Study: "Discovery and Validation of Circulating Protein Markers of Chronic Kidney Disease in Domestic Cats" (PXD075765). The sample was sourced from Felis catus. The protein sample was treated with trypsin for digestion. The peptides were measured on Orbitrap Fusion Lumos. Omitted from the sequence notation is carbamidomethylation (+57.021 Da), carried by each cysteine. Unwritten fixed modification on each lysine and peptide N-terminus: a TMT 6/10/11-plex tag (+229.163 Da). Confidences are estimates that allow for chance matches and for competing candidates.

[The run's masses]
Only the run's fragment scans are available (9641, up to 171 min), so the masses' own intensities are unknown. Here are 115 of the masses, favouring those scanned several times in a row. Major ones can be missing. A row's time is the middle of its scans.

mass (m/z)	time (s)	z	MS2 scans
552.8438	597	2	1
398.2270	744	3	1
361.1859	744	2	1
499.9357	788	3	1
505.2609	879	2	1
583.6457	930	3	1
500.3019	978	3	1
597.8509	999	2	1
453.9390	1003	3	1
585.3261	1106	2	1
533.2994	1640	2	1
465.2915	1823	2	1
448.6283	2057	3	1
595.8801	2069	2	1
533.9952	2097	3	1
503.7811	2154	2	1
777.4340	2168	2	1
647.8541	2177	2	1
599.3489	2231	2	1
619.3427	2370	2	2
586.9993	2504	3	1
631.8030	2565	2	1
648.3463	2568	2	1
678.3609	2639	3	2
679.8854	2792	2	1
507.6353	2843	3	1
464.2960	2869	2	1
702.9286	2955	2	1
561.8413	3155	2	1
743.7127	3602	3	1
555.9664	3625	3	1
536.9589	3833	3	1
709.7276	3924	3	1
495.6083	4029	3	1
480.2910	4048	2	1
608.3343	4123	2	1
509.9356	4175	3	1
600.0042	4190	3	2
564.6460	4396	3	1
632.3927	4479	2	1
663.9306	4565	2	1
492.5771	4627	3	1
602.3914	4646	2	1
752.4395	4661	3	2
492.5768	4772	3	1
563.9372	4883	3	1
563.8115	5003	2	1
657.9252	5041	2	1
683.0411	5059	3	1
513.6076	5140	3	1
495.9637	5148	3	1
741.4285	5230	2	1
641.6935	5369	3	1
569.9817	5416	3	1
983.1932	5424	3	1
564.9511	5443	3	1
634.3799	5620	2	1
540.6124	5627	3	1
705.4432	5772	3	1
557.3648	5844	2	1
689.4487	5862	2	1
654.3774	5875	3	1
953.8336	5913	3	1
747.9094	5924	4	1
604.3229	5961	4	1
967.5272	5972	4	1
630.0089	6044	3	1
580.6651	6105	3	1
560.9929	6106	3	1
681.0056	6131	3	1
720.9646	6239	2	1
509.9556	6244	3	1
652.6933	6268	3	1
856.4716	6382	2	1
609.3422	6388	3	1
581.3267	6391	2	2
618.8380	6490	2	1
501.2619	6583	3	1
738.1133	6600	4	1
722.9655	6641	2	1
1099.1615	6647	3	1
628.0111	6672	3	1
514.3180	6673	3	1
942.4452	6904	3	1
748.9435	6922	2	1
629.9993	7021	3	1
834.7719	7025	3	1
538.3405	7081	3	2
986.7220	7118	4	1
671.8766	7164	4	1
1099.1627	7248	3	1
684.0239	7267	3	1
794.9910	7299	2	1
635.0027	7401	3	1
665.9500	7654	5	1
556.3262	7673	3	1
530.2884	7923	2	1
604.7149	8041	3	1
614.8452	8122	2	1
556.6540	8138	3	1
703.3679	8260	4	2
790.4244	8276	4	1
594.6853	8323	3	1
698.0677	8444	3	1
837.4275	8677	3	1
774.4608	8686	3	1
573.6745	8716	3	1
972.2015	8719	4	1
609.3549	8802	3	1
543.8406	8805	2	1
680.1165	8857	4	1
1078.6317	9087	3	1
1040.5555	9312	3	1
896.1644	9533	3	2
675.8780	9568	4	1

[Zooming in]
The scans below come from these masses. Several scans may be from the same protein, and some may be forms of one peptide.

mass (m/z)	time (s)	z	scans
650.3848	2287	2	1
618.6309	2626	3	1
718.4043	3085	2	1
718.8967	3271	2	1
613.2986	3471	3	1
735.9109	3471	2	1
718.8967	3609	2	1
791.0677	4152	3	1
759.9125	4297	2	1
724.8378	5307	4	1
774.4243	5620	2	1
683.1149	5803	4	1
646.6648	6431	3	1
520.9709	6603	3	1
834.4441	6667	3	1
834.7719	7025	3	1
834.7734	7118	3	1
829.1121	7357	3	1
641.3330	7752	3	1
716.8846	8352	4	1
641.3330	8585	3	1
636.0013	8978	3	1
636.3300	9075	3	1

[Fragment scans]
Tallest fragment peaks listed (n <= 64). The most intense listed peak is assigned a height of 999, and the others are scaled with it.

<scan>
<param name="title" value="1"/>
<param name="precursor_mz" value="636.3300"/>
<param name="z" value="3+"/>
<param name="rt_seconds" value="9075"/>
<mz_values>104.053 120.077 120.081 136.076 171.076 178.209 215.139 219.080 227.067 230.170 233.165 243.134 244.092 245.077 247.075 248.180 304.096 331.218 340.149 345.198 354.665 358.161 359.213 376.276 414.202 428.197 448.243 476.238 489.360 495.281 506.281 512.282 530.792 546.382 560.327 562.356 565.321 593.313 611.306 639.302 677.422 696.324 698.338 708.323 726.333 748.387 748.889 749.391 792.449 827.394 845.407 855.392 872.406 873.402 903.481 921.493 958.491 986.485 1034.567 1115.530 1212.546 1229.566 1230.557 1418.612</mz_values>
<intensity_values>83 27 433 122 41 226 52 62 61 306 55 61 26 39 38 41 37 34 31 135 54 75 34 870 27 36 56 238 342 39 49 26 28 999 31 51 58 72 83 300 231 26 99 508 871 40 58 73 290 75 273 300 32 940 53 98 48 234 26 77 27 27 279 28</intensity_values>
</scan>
Peak annotations: 376.276: y1 +K, 489.360: y2 +L, 546.382: y3 +G, 677.422: y4 +M, 792.449: y5 +D, 921.493: y6 +Q[Deamidated], 1034.567: y7 +L, 345.198: b1 +D, 476.238: b2 +M, 639.302: b3 +Y, 726.333: b4 +S, 873.402: b5 +F, 986.485: b6 +L, 1115.530: b7 +Q[Deamidated], 1230.557: b8 +D, 1418.612: b10 +MG, 903.481: y6-H2O, 708.323: b4-H2O, 855.392: b5-H2O, 1212.546: b8-H2O, 448.243: a2, 611.306: a3, 698.338: a4, 845.407: a5, 958.491: a6, 215.139: internal-LQ[Deamidated]-CO, 219.080: internal-DM-CO, 243.134: internal-LQ[Deamidated], 245.077: internal-Q[Deamidated]D, 247.075: internal-DM, 304.096: internal-DMG, 358.161: internal-LQ[Deamidated]D, 104.053: imm M, 120.081: imm F, 136.076: imm Y, 230.170: tag ion
Top candidate: DMYSFLQ[Deamidated]DMGLK
Estimated confidence: 99%

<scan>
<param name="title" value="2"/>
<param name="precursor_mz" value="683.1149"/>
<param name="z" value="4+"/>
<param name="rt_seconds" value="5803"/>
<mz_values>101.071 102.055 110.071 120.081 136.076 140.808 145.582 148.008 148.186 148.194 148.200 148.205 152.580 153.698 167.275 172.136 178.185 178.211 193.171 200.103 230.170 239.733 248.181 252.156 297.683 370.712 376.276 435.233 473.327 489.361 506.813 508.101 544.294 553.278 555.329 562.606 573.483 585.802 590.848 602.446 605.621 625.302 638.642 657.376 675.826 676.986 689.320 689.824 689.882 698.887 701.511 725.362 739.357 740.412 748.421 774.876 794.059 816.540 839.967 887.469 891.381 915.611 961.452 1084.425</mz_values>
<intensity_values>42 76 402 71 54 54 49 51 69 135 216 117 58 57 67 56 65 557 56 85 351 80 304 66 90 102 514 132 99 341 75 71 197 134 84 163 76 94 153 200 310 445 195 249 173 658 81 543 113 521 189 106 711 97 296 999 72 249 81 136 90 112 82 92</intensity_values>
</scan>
Peak annotations: 376.276: y1 +K, 555.329: y7²⁺, 590.848: y8²⁺ +A, 698.887: y10²⁺ +SE, 748.421: y11²⁺ +V, 544.294: b3 +GQE, 657.376: b4 +L, 887.469: b6 +TE, 689.882: y10-H2O²⁺, 740.412: b5-H2O, 101.071: imm Q, 102.055: imm E, 120.081: imm F, 230.170: tag ion
Top candidate: GQELTEM[Oxidation]AQVSEAFTETVRK as its M+1 isotope
Estimated confidence: 90%

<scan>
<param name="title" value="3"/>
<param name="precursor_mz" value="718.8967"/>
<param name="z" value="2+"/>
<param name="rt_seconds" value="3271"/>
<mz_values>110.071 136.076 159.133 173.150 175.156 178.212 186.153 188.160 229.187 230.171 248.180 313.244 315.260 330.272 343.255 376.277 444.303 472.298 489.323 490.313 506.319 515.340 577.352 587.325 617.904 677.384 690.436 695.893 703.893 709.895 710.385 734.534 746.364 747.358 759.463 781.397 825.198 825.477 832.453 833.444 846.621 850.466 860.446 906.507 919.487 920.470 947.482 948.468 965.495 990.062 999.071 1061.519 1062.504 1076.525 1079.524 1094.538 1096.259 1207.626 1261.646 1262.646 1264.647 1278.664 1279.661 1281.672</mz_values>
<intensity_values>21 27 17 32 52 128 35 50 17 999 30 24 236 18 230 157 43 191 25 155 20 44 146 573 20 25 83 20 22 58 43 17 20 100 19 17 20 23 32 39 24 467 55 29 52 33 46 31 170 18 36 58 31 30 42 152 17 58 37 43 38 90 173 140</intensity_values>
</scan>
Peak annotations: 376.277: y1 +K, 577.352: y3 +SN, 690.436: y4 +L, 850.466: y5 +C, 965.495: y6 +N[Deamidated], 1094.538: y7 +E, 343.255: b1 +I, 472.298: b2 +E, 587.325: b3 +N[Deamidated], 747.358: b4 +C, 860.446: b5 +L, 1061.519: b7 +SN, 832.453: y5-H2O, 833.444: y5-NH3, 948.468: y6-NH3, 1076.525: y7-H2O, 315.260: a1, 444.303: a2, 709.895: precursor-H2O²⁺, 710.385: precursor-NH3²⁺, 230.171: tag ion
Top candidate: IEN[Deamidated]CLSNK
Estimated confidence: 99%

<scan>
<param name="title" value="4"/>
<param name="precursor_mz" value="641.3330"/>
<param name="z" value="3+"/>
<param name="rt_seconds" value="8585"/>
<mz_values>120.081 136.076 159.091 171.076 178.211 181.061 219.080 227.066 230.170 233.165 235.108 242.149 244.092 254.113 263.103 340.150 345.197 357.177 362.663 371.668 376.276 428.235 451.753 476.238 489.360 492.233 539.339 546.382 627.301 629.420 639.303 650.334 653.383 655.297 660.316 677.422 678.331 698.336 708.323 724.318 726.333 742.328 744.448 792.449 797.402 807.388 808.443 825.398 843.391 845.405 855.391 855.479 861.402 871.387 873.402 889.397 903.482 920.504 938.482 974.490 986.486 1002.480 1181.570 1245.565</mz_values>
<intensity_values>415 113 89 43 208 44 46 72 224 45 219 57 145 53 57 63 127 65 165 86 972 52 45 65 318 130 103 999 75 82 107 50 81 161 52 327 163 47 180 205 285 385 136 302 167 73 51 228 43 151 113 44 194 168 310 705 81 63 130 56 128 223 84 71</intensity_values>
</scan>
Relative to scan 1, this peptide measures about 15.01 Da heavier. The peaks in common include that scan's b1, y1, y2, y3, y4 and y5. Shifted by that mass: scan 1's b8 to 1245.565.
Peak annotations: 376.276: y1 +K, 489.360: y2 +L, 546.382: y3 +G, 677.422: y4 +M, 792.449: y5 +D, 920.504: y6 +Q, 345.197: b1 +D, 492.233: b2 +M[Oxidation], 655.297: b3 +Y, 742.328: b4 +S, 889.397: b5 +F, 1002.480: b6 +L, 1245.565: b8 +QD, 903.482: y6-NH3, 451.753: y6-H2O²⁺, 428.235: b2-CH4SO, 678.331: b4-CH4SO, 724.318: b4-H2O, 825.398: b5-CH4SO, 871.387: b5-H2O, 938.482: b6-CH4SO, 1181.570: b8-CH4SO, 627.301: a3, 861.402: a5, 974.490: a6, 235.108: internal-SF, 242.149: internal-LQ, 244.092: internal-QD, 357.177: internal-LQD, 120.081: imm F, 136.076: imm Y, 230.170: tag ion
Top candidate: DM[Oxidation]YSFLQDMGLK
Estimated confidence: 99%

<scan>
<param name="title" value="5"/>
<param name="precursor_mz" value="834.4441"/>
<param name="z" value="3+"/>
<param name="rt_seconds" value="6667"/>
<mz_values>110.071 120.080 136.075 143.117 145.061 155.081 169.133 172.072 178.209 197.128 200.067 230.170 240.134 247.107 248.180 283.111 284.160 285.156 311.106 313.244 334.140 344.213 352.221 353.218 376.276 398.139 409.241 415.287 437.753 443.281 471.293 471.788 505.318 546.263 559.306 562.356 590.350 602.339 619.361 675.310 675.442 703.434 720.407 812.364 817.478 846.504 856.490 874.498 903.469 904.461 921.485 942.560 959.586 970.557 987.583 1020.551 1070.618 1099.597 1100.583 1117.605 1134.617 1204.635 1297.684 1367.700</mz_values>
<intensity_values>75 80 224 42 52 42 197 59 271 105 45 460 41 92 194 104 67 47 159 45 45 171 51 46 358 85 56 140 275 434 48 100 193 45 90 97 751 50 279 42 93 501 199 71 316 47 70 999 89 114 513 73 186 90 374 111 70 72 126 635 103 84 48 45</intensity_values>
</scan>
Peak annotations: 376.276: y1 +K, 505.318: y2 +E, 619.361: y3 +N, 720.407: y4 +T, 921.485: y6 +SN, 1020.551: y7 +V, 1117.605: y8 +P, 559.306: y8²⁺, 1204.635: y9 +S, 1367.700: y10 +Y, 344.213: b1 +N, 443.281: b2 +V, 590.350: b3 +F, 703.434: b4 +I, 817.478: b5 +N, 874.498: b6 +G, 987.583: b7 +I, 1134.617: b8 +M[Oxidation], 1297.684: b9 +Y, 602.339: y3-NH3, 903.469: y6-H2O, 904.461: y6-NH3, 1099.597: y8-H2O, 1100.583: y8-NH3, 856.490: b6-H2O, 970.557: b7-NH3, 1070.618: b8-CH4SO, 415.287: a2, 562.356: a3, 675.442: a4, 846.504: a6, 959.586: a7, 169.133: internal-PV-CO, 172.072: internal-NG, 197.128: internal-PV, 283.111: internal-M[Oxidation]Y-CO, 284.160: internal-SPV, 285.156: internal-ING, 311.106: internal-M[Oxidation]Y, 398.139: internal-M[Oxidation]YS, 120.080: imm F, 136.075: imm Y, 230.170: tag ion
Top candidate: NVFINGIM[Oxidation]YSPVSNTNEK
Estimated confidence: 99%

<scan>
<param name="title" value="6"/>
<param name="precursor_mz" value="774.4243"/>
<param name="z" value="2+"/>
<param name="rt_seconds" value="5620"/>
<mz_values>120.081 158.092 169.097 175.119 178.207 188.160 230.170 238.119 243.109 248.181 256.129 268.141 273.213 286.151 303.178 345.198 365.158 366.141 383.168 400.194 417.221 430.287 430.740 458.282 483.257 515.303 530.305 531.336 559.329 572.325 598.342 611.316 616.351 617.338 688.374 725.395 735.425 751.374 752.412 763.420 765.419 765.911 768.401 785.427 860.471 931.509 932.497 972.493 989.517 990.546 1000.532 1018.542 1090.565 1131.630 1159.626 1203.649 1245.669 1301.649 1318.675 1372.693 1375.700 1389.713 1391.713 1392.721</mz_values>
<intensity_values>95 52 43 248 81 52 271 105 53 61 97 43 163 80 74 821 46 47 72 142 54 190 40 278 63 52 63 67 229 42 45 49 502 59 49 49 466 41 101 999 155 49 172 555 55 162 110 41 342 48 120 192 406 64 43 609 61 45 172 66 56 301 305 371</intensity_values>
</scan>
Peak annotations: 175.119: y1 +R, 303.178: y2 +Q, 417.221: y3 +N, 530.305: y4 +L, 617.338: y5 +S, 688.374: y6 +A, 785.427: y7 +P, 932.497: y8 +F, 989.517: y9 +G, 1090.565: y10 +T, 1203.649: y11 +L, 345.198: b1 +D, 458.282: b2 +L, 559.329: b3 +T, 616.351: b4 +G, 763.420: b5 +F, 860.471: b6 +P, 931.509: b7 +A, 1018.542: b8 +S, 1131.630: b9 +L, 1245.669: b10 +N, 158.092: y1-NH3, 286.151: y2-NH3, 400.194: y3-NH3, 768.401: y7-NH3, 972.493: y9-NH3, 598.342: b4-H2O, 1000.532: b8-H2O, 430.287: a2, 531.336: a3, 735.425: a5, 990.546: a8, 765.419: precursor-H2O²⁺, 765.911: precursor-NH3²⁺, 169.097: internal-PA, 238.119: internal-PAS-H2O, 243.109: internal-NQ, 256.129: internal-PAS, 483.257: internal-PASLN, 611.316: internal-PASLNQ, 120.081: imm F, 230.170: tag ion
Top candidate: DLTGFPASLNQR
Estimated confidence: 99%

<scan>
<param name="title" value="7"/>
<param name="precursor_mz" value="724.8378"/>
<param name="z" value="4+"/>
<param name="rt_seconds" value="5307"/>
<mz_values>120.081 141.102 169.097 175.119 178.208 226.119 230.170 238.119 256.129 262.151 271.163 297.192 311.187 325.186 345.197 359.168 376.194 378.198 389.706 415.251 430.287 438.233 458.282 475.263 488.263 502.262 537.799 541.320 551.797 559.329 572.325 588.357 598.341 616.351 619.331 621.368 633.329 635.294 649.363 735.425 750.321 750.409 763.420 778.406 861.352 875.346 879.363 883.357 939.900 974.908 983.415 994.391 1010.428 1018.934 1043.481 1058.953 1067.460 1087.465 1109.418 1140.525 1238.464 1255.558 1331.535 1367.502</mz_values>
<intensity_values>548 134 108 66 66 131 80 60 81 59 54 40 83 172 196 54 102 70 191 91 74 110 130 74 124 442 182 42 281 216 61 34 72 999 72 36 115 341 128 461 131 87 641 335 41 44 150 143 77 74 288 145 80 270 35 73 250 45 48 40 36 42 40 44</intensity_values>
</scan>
Compared with scan 6, this peptide measures about 1348.49 Da heavier. Shared peaks include scan 6's b1, b2, b3, b4, b5 and y1.
Peak annotations: 175.119: y1 +R, 262.151: y2 +S, 376.194: y3 +N, 475.263: y4 +V, 635.294: y5 +C, 750.321: y6 +D, 879.363: y7 +E, 994.391: y8 +D, 1109.418: y9 +D, 1238.464: y10 +E, 1367.502: y11 +E, 883.357: y14²⁺ +NQR, 939.900: y15²⁺ +L, 983.415: y16²⁺ +S, 1018.934: y17²⁺ +A, 1067.460: y18²⁺ +P, 345.197: b1 +D, 458.282: b2 +L, 559.329: b3 +T, 616.351: b4 +G, 763.420: b5 +F, 359.168: y3-NH3, 861.352: y7-H2O, 974.908: y16-NH3²⁺, 1010.428: y17-NH3²⁺, 1058.953: y18-NH3²⁺, 541.320: b3-H2O, 598.341: b4-H2O, 430.287: a2, 588.357: a4, 735.425: a5, 141.102: internal-PA-CO, 169.097: internal-PA, 238.119: internal-PAS-H2O, 256.129: internal-PAS, 120.081: imm F, 230.170: tag ion
Top candidate: DLTGFPASLNQREEDDEDCVNSR
Estimated confidence: 99%

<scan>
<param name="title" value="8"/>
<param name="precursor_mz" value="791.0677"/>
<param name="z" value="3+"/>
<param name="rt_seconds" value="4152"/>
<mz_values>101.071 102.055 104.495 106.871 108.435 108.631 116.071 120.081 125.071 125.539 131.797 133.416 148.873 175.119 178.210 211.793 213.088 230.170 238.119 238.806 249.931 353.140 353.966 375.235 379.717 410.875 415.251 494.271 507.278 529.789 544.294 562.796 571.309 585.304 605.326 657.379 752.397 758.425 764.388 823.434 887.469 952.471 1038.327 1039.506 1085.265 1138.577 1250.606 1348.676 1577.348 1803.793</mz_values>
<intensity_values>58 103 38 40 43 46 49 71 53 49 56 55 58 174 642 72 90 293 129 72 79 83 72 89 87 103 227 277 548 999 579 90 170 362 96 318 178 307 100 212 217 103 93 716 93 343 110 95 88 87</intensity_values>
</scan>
Peak annotations: 175.119: y1 +R, 375.235: y3 +TV, 605.326: y5 +TE, 752.397: y6 +F, 823.434: y7 +A, 952.471: y8 +E, 1039.506: y9 +S, 1138.577: y10 +V, 415.251: b2 +GQ, 544.294: b3 +E, 657.379: b4 +L, 758.425: b5 +T, 887.469: b6 +E, 101.071: imm Q, 102.055: imm E, 120.081: imm F, 230.170: tag ion
Top candidate: GQELTEM[Oxidation]AQVSEAFTETVR
Estimated confidence: 90%

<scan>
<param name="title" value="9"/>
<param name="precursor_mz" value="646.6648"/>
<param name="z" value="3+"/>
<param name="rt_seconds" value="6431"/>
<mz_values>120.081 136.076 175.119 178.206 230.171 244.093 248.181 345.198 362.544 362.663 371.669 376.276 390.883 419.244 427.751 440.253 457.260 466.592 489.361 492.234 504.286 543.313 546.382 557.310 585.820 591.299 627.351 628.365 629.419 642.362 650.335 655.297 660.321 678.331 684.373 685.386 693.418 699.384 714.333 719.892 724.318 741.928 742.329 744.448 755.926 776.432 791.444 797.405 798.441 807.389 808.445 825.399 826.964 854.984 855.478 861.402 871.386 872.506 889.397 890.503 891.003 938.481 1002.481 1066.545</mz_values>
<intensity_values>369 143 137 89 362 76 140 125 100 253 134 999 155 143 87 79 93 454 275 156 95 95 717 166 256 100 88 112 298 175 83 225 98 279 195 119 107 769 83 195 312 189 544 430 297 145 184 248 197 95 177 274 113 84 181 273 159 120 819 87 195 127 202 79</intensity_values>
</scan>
Against scan 4, the neutral mass is about 16.00 Da heavier. Shared peaks include that scan's b2, b3, b4, b5, b6, y1, y2 and y3. Shifted by that mass: scan 4's y4 to 693.418, y5 to 808.445.
Peak annotations: 376.276: y1 +K, 489.361: y2 +L, 546.382: y3 +G, 693.418: y4 +M[Oxidation], 808.445: y5 +D, 797.405: y11²⁺, 345.198: b1 +D, 492.234: b2 +M[Oxidation], 655.297: b3 +Y, 742.329: b4 +S, 889.397: b5 +F, 1002.481: b6 +L, 629.419: y4-CH4SO, 744.448: y5-CH4SO, 872.506: y6-CH4SO, 591.299: b3-CH4SO, 678.331: b4-CH4SO, 724.318: b4-H2O, 825.399: b5-CH4SO, 871.386: b5-H2O, 938.481: b6-CH4SO, 1066.545: b7-CH4SO, 714.333: a4, 861.402: a5, 120.081: imm F, 136.076: imm Y, 230.171: tag ion
Top candidate: DM[Oxidation]YSFLQDM[Oxidation]GLK
Estimated confidence: 99%

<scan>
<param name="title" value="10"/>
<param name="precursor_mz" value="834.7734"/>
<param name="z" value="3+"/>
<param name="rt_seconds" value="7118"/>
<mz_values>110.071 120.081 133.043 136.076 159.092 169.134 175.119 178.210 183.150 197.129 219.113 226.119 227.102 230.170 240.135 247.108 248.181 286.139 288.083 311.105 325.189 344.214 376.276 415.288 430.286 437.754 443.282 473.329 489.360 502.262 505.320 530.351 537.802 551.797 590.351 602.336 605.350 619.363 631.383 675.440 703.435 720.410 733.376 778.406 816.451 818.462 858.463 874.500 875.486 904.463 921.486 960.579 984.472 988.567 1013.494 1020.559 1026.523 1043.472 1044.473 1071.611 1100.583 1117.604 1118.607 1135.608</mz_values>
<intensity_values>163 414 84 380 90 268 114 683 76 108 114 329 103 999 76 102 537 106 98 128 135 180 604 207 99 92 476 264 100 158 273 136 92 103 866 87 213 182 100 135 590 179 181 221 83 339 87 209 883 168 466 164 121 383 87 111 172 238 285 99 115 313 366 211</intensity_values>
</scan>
Compared with scan 5, this peptide measures about 0.99 Da heavier. Shared peaks include that scan's b4, y1, y2, y3, y4, y6, y7 and y8. Moved by the same mass: that scan's b5 to 818.462, b6 to 875.486, b7 to 988.567, b8 to 1135.608.
Peak annotations: 376.276: y1 +K, 505.320: y2 +E, 619.363: y3 +N, 720.410: y4 +T, 921.486: y6 +SN, 1020.559: y7 +V, 1117.604: y8 +P, 344.214: b1 +N, 443.282: b2 +V, 590.351: b3 +F, 703.435: b4 +I, 818.462: b5 +N[Deamidated], 875.486: b6 +G, 988.567: b7 +I, 1135.608: b8 +M[Oxidation], 602.336: y3-NH3, 904.463: y6-NH3, 502.262: y7-NH3²⁺, 1100.583: y8-NH3, 858.463: b6-NH3, 1071.611: b8-CH4SO, 415.288: a2, 675.440: a4, 960.579: a7, 169.134: internal-PV-CO, 197.129: internal-PV, 286.139: internal-IN[Deamidated]G, 311.105: internal-M[Oxidation]Y, 120.081: imm F, 136.076: imm Y, 230.170: tag ion, 1118.607: y8 13C
Top candidate: NVFIN[Deamidated]GIM[Oxidation]YSPVSNTNEK
Estimated confidence: 99%

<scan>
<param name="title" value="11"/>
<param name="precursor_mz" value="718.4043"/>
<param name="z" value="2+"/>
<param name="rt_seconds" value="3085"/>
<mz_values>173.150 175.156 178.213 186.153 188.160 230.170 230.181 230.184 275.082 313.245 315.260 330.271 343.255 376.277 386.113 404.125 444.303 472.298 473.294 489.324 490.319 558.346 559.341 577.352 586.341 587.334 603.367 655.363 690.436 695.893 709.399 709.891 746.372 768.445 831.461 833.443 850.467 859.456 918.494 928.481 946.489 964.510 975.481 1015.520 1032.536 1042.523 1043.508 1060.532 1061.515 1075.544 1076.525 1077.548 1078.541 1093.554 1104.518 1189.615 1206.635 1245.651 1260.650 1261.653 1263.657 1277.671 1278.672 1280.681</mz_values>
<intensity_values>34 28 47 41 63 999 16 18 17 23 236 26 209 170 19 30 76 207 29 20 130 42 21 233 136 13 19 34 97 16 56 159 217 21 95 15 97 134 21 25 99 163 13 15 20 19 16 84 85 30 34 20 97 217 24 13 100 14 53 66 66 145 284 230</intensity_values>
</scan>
Compared with scan 3, the neutral mass is about 0.98 Da lighter. The peaks in common include scan 3's b1, b2, y1, y3, y4 and y5. Shifted by that mass: that scan's b3 to 586.341, b4 to 746.372, b5 to 859.456, b7 to 1060.532, y6 to 964.510.
Peak annotations: 376.277: y1 +K, 490.319: y2 +N, 577.352: y3 +S, 690.436: y4 +L, 850.467: y5 +C, 964.510: y6 +N, 1093.554: y7 +E, 343.255: b1 +I, 472.298: b2 +E, 586.341: b3 +N, 746.372: b4 +C, 859.456: b5 +L, 946.489: b6 +S, 1060.532: b7 +N, 473.294: y2-NH3, 559.341: y3-H2O, 833.443: y5-NH3, 1075.544: y7-H2O, 1076.525: y7-NH3, 928.481: b6-H2O, 1042.523: b7-H2O, 1043.508: b7-NH3, 315.260: a1, 444.303: a2, 558.346: a3, 831.461: a5, 918.494: a6, 1032.536: a7, 709.399: precursor-H2O²⁺, 709.891: precursor-NH3²⁺, 275.082: internal-NC, 386.113: internal-ENC-H2O, 404.125: internal-ENC, 230.170: tag ion
Top candidate: IENCLSNK
Estimated confidence: 99%

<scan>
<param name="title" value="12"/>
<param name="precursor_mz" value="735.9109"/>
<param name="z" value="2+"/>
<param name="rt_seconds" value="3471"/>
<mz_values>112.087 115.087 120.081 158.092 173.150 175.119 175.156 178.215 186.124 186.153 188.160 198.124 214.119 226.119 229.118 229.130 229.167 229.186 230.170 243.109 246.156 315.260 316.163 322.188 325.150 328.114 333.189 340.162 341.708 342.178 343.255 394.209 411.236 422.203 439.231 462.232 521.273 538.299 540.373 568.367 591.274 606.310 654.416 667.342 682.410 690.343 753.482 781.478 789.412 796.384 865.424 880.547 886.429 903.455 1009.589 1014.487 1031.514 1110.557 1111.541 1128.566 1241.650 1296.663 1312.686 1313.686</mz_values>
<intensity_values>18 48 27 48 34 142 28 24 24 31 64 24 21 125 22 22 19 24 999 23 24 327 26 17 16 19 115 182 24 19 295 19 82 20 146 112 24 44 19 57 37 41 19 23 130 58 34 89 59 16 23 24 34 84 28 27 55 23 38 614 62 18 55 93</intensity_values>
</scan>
Peak annotations: 175.119: y1 +R, 246.156: y2 +A, 333.189: y3 +S, 462.232: y4 +E, 591.274: y5 +E, 690.343: y6 +V, 789.412: y7 +V, 903.455: y8 +N, 1031.514: y9 +Q, 1128.566: y10 +P, 343.255: b1 +L, 568.367: b3 +PQ, 682.410: b4 +N, 781.478: b5 +V, 880.547: b6 +V, 1009.589: b7 +E, 158.092: y1-NH3, 229.130: y2-NH3, 316.163: y3-NH3, 886.429: y8-NH3, 1014.487: y9-NH3, 1110.557: y10-H2O, 1111.541: y10-NH3, 315.260: a1, 540.373: a3, 654.416: a4, 753.482: a5, 186.124: internal-NV-CO, 198.124: internal-PQ-CO, 214.119: internal-NV, 226.119: internal-PQ, 229.118: internal-VE, 243.109: internal-QN, 340.162: internal-PQN, 342.178: internal-QNV, 439.231: internal-PQNV, 538.299: internal-PQNVV, 667.342: internal-PQNVVE, 112.087: imm R-NH3, 230.170: tag ion
Top candidate: LPQNVVEESAR
Estimated confidence: 99%

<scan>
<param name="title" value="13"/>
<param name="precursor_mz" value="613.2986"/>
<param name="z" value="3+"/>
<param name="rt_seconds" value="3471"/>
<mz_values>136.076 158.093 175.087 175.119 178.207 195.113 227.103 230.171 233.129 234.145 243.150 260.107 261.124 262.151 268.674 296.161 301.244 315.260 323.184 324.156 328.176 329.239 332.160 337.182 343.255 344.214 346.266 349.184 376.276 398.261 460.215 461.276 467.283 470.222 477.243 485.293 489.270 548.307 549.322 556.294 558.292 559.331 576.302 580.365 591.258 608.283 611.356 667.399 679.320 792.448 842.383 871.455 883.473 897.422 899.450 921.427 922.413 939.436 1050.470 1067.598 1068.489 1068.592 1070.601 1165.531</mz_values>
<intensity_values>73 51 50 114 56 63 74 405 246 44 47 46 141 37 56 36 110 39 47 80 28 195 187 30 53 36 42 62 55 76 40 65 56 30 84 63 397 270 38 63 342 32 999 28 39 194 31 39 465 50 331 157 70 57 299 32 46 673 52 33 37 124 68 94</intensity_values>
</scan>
Peak annotations: 175.119: y1 +R, 262.151: y2 +S, 349.184: y3 +S, 477.243: y4 +Q, 608.283: y5 +M, 679.320: y6 +A, 842.383: y7 +Y, 939.436: y8 +P, 470.222: y8²⁺, 1068.489: y9 +E, 1165.531: y10 +P, 329.239: b1 +V, 489.270: b2 +C, 576.302: b3 +S, 899.450: b6 +PPE, 158.093: y1-NH3, 332.160: y3-NH3, 460.215: y4-NH3, 591.258: y5-NH3, 921.427: y8-H2O, 922.413: y8-NH3, 1050.470: y9-H2O, 558.292: b3-H2O, 301.244: a1, 461.276: a2, 548.307: a3, 871.455: a6, 195.113: internal-PP, 227.103: internal-PE, 233.129: internal-PY-CO, 260.107: internal-MQ, 261.124: internal-PY, 324.156: internal-PPE, 136.076: imm Y, 230.171: tag ion
Top candidate: VCSPPEPYAMQSSR
Estimated confidence: 99%

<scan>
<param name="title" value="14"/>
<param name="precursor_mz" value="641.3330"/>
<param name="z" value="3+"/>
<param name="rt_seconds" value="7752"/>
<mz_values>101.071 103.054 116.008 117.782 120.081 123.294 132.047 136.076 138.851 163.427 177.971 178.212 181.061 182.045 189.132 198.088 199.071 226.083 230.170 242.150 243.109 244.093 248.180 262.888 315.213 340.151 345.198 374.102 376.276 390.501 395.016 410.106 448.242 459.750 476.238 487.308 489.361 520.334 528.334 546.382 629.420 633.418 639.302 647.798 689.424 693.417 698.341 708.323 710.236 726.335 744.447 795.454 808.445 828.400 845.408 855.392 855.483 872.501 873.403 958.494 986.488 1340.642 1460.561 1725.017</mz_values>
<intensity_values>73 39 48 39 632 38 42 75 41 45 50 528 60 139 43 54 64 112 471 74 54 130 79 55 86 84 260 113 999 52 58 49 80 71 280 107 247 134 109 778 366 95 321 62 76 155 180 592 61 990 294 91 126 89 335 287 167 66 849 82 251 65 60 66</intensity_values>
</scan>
The same precursor as scan 4, but 14 min earlier. A modification may sit on another residue here, which would move the fragments between the two sites. Recurring here: scan 4's b1, y1, y2 and y3.
Peak annotations: 376.276: y1 +K, 489.361: y2 +L, 546.382: y3 +G, 693.417: y4 +M[Oxidation], 808.445: y5 +D, 345.198: b1 +D, 476.238: b2 +M, 639.302: b3 +Y, 726.335: b4 +S, 873.403: b5 +F, 986.488: b6 +L, 629.420: y4-CH4SO, 744.447: y5-CH4SO, 872.501: y6-CH4SO, 459.750: y6-H2O²⁺, 708.323: b4-H2O, 855.392: b5-H2O, 448.242: a2, 698.341: a4, 845.408: a5, 958.494: a6, 242.150: internal-LQ, 244.093: internal-QD, 101.071: imm Q, 120.081: imm F, 136.076: imm Y, 230.170: tag ion
Top candidate: DMYSFLQDM[Oxidation]GLK
Estimated confidence: 99%

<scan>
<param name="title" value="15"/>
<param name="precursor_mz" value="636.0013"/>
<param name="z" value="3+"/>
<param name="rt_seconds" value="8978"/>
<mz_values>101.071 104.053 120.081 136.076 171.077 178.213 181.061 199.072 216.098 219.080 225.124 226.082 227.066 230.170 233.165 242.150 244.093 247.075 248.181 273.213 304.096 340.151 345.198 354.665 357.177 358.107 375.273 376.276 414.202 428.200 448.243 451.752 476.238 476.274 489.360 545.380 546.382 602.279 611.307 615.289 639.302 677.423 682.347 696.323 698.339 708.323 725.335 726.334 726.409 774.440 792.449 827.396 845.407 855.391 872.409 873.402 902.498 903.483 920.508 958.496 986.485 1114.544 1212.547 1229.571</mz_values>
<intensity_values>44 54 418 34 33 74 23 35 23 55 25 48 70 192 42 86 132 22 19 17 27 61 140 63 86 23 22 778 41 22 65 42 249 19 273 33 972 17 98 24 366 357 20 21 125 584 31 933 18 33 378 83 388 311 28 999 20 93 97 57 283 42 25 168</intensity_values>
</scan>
Relative to scan 1, this peptide measures about 0.99 Da lighter. Shared peaks include that scan's b4, b5, b6, y1, y2, y3, y4 and y5. Moved by the same mass: that scan's b7 to 1114.544, b8 to 1229.571, y6 to 920.508.
Peak annotations: 376.276: y1 +K, 489.360: y2 +L, 546.382: y3 +G, 677.423: y4 +M, 792.449: y5 +D, 920.508: y6 +Q, 345.198: b1 +D, 476.238: b2 +M, 639.302: b3 +Y, 726.334: b4 +S, 873.402: b5 +F, 986.485: b6 +L, 1114.544: b7 +Q, 1229.571: b8 +D, 774.440: y5-H2O, 902.498: y6-H2O, 903.483: y6-NH3, 451.752: y6-H2O²⁺, 708.323: b4-H2O, 855.391: b5-H2O, 1212.547: b8-NH3, 448.243: a2, 611.307: a3, 698.339: a4, 845.407: a5, 958.496: a6, 216.098: internal-QD-CO, 219.080: internal-DM-CO, 242.150: internal-LQ, 244.093: internal-QD, 247.075: internal-DM, 304.096: internal-DMG, 357.177: internal-LQD, 101.071: imm Q, 104.053: imm M, 120.081: imm F, 136.076: imm Y, 230.170: tag ion
Top candidate: DMYSFLQDMGLK
Estimated confidence: 99%

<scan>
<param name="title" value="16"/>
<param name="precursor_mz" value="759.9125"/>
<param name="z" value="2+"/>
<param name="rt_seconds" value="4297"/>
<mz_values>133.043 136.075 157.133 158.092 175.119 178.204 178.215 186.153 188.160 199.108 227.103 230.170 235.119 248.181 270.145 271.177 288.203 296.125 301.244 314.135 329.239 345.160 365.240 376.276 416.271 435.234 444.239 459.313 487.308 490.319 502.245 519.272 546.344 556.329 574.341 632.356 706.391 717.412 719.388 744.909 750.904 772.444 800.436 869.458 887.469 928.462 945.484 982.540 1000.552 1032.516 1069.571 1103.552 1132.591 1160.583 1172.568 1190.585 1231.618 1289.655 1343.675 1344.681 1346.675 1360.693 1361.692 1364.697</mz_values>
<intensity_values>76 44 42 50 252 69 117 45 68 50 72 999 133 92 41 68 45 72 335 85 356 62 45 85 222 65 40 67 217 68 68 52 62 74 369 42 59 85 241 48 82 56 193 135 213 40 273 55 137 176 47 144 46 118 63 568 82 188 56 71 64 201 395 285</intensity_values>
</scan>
Peak annotations: 175.119: y1 +R, 288.203: y2 +L, 519.272: y4 +CA, 632.356: y5 +L, 719.388: y6 +S, 945.484: y8 +PQ[Deamidated], 1032.516: y9 +S, 1103.552: y10 +A, 1190.585: y11 +S, 329.239: b1 +V, 416.271: b2 +S, 487.308: b3 +A, 574.341: b4 +S, 800.436: b6 +PQ[Deamidated], 887.469: b7 +S, 1000.552: b8 +L, 1160.583: b9 +C, 1231.618: b10 +A, 158.092: y1-NH3, 271.177: y2-NH3, 502.245: y4-NH3, 928.462: y8-NH3, 1172.568: y11-H2O, 556.329: b4-H2O, 869.458: b7-H2O, 982.540: b8-H2O, 301.244: a1, 459.313: a3, 546.344: a4, 772.444: a6, 1132.591: a9, 750.904: precursor-H2O²⁺, 199.108: internal-PQ[Deamidated]-CO, 227.103: internal-PQ[Deamidated], 296.125: internal-SPQ[Deamidated]-H2O, 314.135: internal-SPQ[Deamidated], 345.160: internal-LCA, 133.043: imm C(cam), 230.170: tag ion
Top candidate: VSASPQ[Deamidated]SLCALR
Estimated confidence: 98%

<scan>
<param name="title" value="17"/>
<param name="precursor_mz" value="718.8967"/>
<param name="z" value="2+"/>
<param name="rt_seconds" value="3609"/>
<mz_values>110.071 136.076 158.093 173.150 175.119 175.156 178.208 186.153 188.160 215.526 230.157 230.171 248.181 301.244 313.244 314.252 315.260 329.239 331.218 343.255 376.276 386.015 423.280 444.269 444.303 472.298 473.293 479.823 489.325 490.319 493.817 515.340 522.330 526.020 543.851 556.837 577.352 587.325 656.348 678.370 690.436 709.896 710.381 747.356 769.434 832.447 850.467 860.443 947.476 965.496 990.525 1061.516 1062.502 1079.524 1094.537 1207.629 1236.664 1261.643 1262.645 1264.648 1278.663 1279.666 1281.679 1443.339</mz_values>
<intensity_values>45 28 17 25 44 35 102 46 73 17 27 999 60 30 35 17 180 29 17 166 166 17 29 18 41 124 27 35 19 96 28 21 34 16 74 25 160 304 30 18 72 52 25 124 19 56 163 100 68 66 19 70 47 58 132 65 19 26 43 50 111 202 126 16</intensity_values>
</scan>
The same precursor as scan 3, but 6 min later. The peaks in common include scan 3's b5, b7, y1, y3, y4, y5, y6 and y7.
Peak annotations: 376.276: y1 +K, 490.319: y2 +N, 577.352: y3 +S, 690.436: y4 +L, 850.467: y5 +C, 965.496: y6 +N[Deamidated], 1094.537: y7 +E, 343.255: b1 +I, 472.298: b2 +E, 587.325: b3 +N[Deamidated], 747.356: b4 +C, 860.443: b5 +L, 947.476: b6 +S, 1061.516: b7 +N, 473.293: y2-NH3, 315.260: a1, 444.303: a2, 832.447: a5, 709.896: precursor-H2O²⁺, 710.381: precursor-NH3²⁺, 230.171: tag ion
Top candidate: IEN[Deamidated]CLSNK
Estimated confidence: 99%

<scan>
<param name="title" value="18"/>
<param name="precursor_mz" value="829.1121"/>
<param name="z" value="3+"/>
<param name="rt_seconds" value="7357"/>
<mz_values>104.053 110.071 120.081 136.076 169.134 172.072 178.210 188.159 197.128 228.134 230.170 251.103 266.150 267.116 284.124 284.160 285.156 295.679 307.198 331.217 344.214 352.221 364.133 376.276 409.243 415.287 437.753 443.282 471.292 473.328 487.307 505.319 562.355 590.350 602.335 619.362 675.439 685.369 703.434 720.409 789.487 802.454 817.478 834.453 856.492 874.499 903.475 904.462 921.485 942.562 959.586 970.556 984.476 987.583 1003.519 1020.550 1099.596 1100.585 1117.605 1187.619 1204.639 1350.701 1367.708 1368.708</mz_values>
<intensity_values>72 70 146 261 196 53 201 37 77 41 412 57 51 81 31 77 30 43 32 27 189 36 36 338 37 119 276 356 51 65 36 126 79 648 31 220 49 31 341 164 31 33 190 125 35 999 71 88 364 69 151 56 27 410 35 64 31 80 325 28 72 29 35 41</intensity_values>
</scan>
Compared with scan 5, the neutral mass is about 16.00 Da lighter. Shared peaks include scan 5's y2, y3, y4, y6, y7, y8, y9 and y10.
Peak annotations: 376.276: y1 +K, 505.319: y2 +E, 619.362: y3 +N, 720.409: y4 +T, 834.453: y5 +N, 921.485: y6 +S, 1020.550: y7 +V, 1117.605: y8 +P, 1204.639: y9 +S, 1367.708: y10 +Y, 344.214: b1 +N, 443.282: b2 +V, 590.350: b3 +F, 703.434: b4 +I, 817.478: b5 +N, 874.499: b6 +G, 987.583: b7 +I, 1368.708: b10 +MYS, 487.307: y2-H2O, 602.335: y3-NH3, 903.475: y6-H2O, 904.462: y6-NH3, 1003.519: y7-NH3, 1099.596: y8-H2O, 1100.585: y8-NH3, 1187.619: y9-NH3, 856.492: b6-H2O, 970.556: b7-NH3, 1350.701: b10-H2O, 415.287: a2, 562.355: a3, 675.439: a4, 789.487: a5, 959.586: a7, 169.134: internal-PV-CO, 172.072: internal-NG, 197.128: internal-PV, 228.134: internal-IN, 251.103: internal-YS, 266.150: internal-SPV-H2O, 284.160: internal-SPV, 285.156: internal-ING, 104.053: imm M, 120.081: imm F, 136.076: imm Y, 230.170: tag ion
Top candidate: NVFINGIMYSPVSNTNEK
Estimated confidence: 99%

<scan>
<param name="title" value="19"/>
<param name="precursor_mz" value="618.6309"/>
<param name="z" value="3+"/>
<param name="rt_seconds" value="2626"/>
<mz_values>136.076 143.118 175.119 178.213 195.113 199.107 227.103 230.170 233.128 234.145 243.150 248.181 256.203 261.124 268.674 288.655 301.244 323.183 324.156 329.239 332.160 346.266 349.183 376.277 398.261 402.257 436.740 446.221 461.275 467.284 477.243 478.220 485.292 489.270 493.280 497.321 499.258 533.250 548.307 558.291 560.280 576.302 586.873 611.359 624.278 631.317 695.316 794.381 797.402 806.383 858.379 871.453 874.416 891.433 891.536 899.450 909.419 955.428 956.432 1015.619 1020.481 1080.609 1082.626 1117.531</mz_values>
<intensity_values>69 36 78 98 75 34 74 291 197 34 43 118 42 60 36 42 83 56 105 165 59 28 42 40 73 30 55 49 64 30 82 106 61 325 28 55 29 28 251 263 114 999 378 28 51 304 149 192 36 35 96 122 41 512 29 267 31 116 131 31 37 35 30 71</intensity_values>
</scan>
Against scan 13, this peptide measures about 16.00 Da heavier. Recurring here: scan 13's b1, b2, b3, b6, y1, y3 and y4. Shifted by that mass, divided by the ion's charge: scan 13's y5 to 624.278, y6 to 695.316, y7 to 858.379, y8 to 955.428, y8²⁺ to 478.220.
Peak annotations: 175.119: y1 +R, 349.183: y3 +SS, 477.243: y4 +Q, 624.278: y5 +M[Oxidation], 695.316: y6 +A, 858.379: y7 +Y, 955.428: y8 +P, 478.220: y8²⁺, 329.239: b1 +V, 489.270: b2 +C, 576.302: b3 +S, 899.450: b6 +PPE, 332.160: y3-NH3, 560.280: y5-CH4SO, 631.317: y6-CH4SO, 794.381: y7-CH4SO, 891.433: y8-CH4SO, 446.221: y8-CH4SO²⁺, 1020.481: y9-CH4SO, 1117.531: y10-CH4SO, 558.291: b3-H2O, 301.244: a1, 461.275: a2, 548.307: a3, 871.453: a6, 195.113: internal-PP, 199.107: internal-PE-CO, 227.103: internal-PE, 233.128: internal-PY-CO, 261.124: internal-PY, 324.156: internal-PPE, 136.076: imm Y, 230.170: tag ion, 956.432: y8 13C
Top candidate: VCSPPEPYAM[Oxidation]QSSR
Estimated confidence: 99%

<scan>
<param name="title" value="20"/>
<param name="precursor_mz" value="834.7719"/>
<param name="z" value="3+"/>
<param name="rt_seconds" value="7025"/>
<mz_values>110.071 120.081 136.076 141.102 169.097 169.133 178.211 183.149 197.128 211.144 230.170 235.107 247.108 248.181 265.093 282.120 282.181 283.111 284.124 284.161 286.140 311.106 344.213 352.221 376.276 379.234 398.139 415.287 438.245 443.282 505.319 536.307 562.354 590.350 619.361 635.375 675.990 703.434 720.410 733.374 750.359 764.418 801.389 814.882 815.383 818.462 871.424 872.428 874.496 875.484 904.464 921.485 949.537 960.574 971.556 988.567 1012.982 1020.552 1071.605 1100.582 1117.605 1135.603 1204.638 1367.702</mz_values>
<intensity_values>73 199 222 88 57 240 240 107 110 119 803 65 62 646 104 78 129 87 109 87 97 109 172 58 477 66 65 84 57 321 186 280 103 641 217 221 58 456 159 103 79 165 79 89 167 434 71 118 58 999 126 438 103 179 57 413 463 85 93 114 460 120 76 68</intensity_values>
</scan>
The same precursor as scan 10, but 2 min earlier. Recurring here: that scan's b8, y1, y2, y3, y4, y6, y7 and y8.
Peak annotations: 376.276: y1 +K, 505.319: y2 +E, 619.361: y3 +N, 720.410: y4 +T, 921.485: y6 +SN, 1020.552: y7 +V, 1117.605: y8 +P, 1204.638: y9 +S, 1367.702: y10 +Y, 344.213: b1 +N, 443.282: b2 +V, 590.350: b3 +F, 703.434: b4 +I, 818.462: b5 +N[Deamidated], 875.484: b6 +G, 988.567: b7 +I, 1135.603: b8 +M[Oxidation], 904.464: y6-NH3, 1100.582: y8-NH3, 1071.605: b8-CH4SO, 415.287: a2, 562.354: a3, 960.574: a7, 169.133: internal-PV-CO, 197.128: internal-PV, 283.111: internal-M[Oxidation]Y-CO, 284.161: internal-SPV, 286.140: internal-IN[Deamidated]G, 311.106: internal-M[Oxidation]Y, 398.139: internal-M[Oxidation]YS, 120.081: imm F, 136.076: imm Y, 230.170: tag ion
Top candidate: NVFIN[Deamidated]GIM[Oxidation]YSPVSNTNEK
Estimated confidence: 99%

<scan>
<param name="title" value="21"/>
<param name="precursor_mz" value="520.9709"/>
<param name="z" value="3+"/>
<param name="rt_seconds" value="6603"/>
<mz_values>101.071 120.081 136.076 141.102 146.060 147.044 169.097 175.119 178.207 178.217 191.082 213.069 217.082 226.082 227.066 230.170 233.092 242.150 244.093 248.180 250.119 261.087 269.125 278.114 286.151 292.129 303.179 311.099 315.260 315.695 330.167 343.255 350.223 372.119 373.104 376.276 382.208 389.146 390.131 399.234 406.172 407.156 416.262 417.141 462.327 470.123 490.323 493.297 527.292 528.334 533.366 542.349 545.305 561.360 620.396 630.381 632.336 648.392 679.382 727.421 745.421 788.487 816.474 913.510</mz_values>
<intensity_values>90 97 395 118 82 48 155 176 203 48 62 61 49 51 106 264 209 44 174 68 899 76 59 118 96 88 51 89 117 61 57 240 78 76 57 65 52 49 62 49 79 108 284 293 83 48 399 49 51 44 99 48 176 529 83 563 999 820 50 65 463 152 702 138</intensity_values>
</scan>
Peak annotations: 175.119: y1 +R, 303.179: y2 +Q, 416.262: y3 +L, 545.305: y4 +Q[Deamidated], 632.336: y5 +S, 745.421: y6 +I, 913.510: y8 +PA, 343.255: b1 +L, 490.323: b2 +F, 561.360: b3 +A, 648.392: b4 +S, 286.151: y2-NH3, 399.234: y3-NH3, 527.292: y10-H2O²⁺, 630.381: b4-H2O, 315.260: a1, 462.327: a2, 533.366: a3, 620.396: a4, 141.102: internal-PA-CO, 169.097: internal-PA, 217.082: internal-SQ[Deamidated], 242.150: internal-LQ, 330.167: internal-ISQ[Deamidated], 101.071: imm Q, 120.081: imm F, 230.170: tag ion
Top candidate: LFASPAISQ[Deamidated]LQR
Estimated confidence: 99%

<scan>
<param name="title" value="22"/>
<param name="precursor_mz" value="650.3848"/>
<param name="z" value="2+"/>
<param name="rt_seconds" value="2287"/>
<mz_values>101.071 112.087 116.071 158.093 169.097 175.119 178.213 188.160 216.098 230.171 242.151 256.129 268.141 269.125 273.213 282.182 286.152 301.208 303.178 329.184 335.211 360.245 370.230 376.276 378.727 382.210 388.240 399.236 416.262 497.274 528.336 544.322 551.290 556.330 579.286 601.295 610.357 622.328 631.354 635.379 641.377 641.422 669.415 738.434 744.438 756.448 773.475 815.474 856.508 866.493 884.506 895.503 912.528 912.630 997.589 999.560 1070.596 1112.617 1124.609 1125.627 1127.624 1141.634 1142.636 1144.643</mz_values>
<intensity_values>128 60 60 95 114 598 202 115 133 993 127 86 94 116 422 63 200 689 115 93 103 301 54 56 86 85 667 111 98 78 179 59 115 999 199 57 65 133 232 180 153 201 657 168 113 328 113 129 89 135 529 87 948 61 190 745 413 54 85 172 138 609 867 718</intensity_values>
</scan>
Relative to scan 21, this peptide measures about 261.14 Da lighter. Recurring here: that scan's y1, y2 and y3.
Peak annotations: 175.119: y1 +R, 303.178: y2 +Q, 416.262: y3 +L, 544.322: y4 +Q, 631.354: y5 +S, 744.438: y6 +I, 815.474: y7 +A, 912.528: y8 +P, 999.560: y9 +S, 301.208: b1 +A, 388.240: b2 +S, 556.330: b4 +PA, 669.415: b5 +I, 756.448: b6 +S, 884.506: b7 +Q, 997.589: b8 +L, 158.093: y1-NH3, 286.152: y2-NH3, 399.236: y3-NH3, 895.503: y8-NH3, 370.230: b2-H2O, 738.434: b6-H2O, 866.493: b7-H2O, 273.213: a1, 360.245: a2, 528.336: a4, 641.422: a5, 856.508: a7, 641.377: precursor-H2O²⁺, 169.097: internal-PA, 216.098: internal-SQ, 242.151: internal-QL, 256.129: internal-SPA, 282.182: internal-PAI, 329.184: internal-ISQ, 497.274: internal-PAISQ, 610.357: internal-PAISQL, 101.071: imm Q, 112.087: imm R-NH3, 230.171: tag ion
Top candidate: ASPAISQLQR
Estimated confidence: 99%

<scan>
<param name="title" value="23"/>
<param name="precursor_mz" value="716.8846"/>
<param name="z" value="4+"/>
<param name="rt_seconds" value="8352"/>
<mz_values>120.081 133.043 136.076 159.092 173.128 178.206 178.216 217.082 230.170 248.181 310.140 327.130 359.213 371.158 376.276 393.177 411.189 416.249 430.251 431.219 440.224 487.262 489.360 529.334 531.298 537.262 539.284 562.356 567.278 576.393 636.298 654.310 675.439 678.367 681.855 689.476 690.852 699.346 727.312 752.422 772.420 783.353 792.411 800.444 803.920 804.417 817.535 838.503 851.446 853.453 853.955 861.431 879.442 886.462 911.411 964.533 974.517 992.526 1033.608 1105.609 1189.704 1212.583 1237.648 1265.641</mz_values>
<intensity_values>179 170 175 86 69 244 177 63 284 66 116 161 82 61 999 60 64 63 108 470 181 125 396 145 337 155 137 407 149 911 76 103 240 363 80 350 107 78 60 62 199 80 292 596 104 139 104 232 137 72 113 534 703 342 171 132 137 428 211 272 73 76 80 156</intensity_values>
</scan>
Peak annotations: 376.276: y1 +K, 489.360: y2 +L, 576.393: y3 +S, 689.476: y4 +L, 817.535: y5 +Q, 1033.608: y7 +SE, 1189.704: y9 +GV, 800.444: y13²⁺, 359.213: b1 +E, 430.251: b2 +A, 531.298: b3 +T, 678.367: b4 +F, 792.411: b5 +N, 879.442: b6 +S, 992.526: b7 +L, 1105.609: b8 +L, 1265.641: b9 +C, 861.431: b6-H2O, 974.517: b7-H2O, 851.446: a6, 964.533: a7, 1237.648: a9, 217.082: internal-DT, 310.140: internal-PPD, 371.158: internal-PDTG, 411.189: internal-PPDT, 567.278: internal-PPDTGV, 120.081: imm F, 133.043: imm C(cam), 230.170: tag ion
Top candidate: EATFNSLLCPPDTGVSEQLSLK
Estimated confidence: 99%

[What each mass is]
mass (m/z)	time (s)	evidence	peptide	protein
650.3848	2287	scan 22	ASPAISQLQR	A2M
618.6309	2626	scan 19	VCSPPEPYAM[Oxidation]QSSR	A2M
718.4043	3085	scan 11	IENCLSNK	A2M
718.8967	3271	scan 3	IEN[Deamidated]CLSNK	A2M
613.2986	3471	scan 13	VCSPPEPYAMQSSR	A2M
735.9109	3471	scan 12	LPQNVVEESAR	A2M
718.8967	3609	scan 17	IEN[Deamidated]CLSNK	A2M
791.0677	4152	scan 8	GQELTEM[Oxidation]AQVSEAFTETVR	A2M
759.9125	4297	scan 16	VSASPQ[Deamidated]SLCALR	A2M
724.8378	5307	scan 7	DLTGFPASLNQREEDDEDCVNSR	A2M
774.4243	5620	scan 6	DLTGFPASLNQR	A2M
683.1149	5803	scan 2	GQELTEM[Oxidation]AQVSEAFTETVRK as its M+1 isotope	A2M
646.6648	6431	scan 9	DM[Oxidation]YSFLQDM[Oxidation]GLK	A2M
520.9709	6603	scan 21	LFASPAISQ[Deamidated]LQR	A2M
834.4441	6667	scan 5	NVFINGIM[Oxidation]YSPVSNTNEK	A2M
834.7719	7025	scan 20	NVFIN[Deamidated]GIM[Oxidation]YSPVSNTNEK	A2M
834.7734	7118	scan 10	NVFIN[Deamidated]GIM[Oxidation]YSPVSNTNEK	A2M
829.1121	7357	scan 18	NVFINGIMYSPVSNTNEK	A2M
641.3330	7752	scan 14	DMYSFLQDM[Oxidation]GLK	A2M
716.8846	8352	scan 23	EATFNSLLCPPDTGVSEQLSLK	A2M
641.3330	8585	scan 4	DM[Oxidation]YSFLQDMGLK	A2M
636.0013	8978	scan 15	DMYSFLQDMGLK	A2M
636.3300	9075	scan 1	DMYSFLQ[Deamidated]DMGLK	A2M

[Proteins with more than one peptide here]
- Scans 1, 2, 3, 4, 5, 6, 7, 8, 9, 10, 11, 12, 13, 14, 15, 16, 17, 18, 19, 20, 21, 22 and 23: 13 peptides of Alpha-2-macroglobulin (A2M, A0ABI7YCN6). These scans cover residues 549-556, 576-587, 615-667, 679-692, 694-725 and 903-935 of its 1464 residues.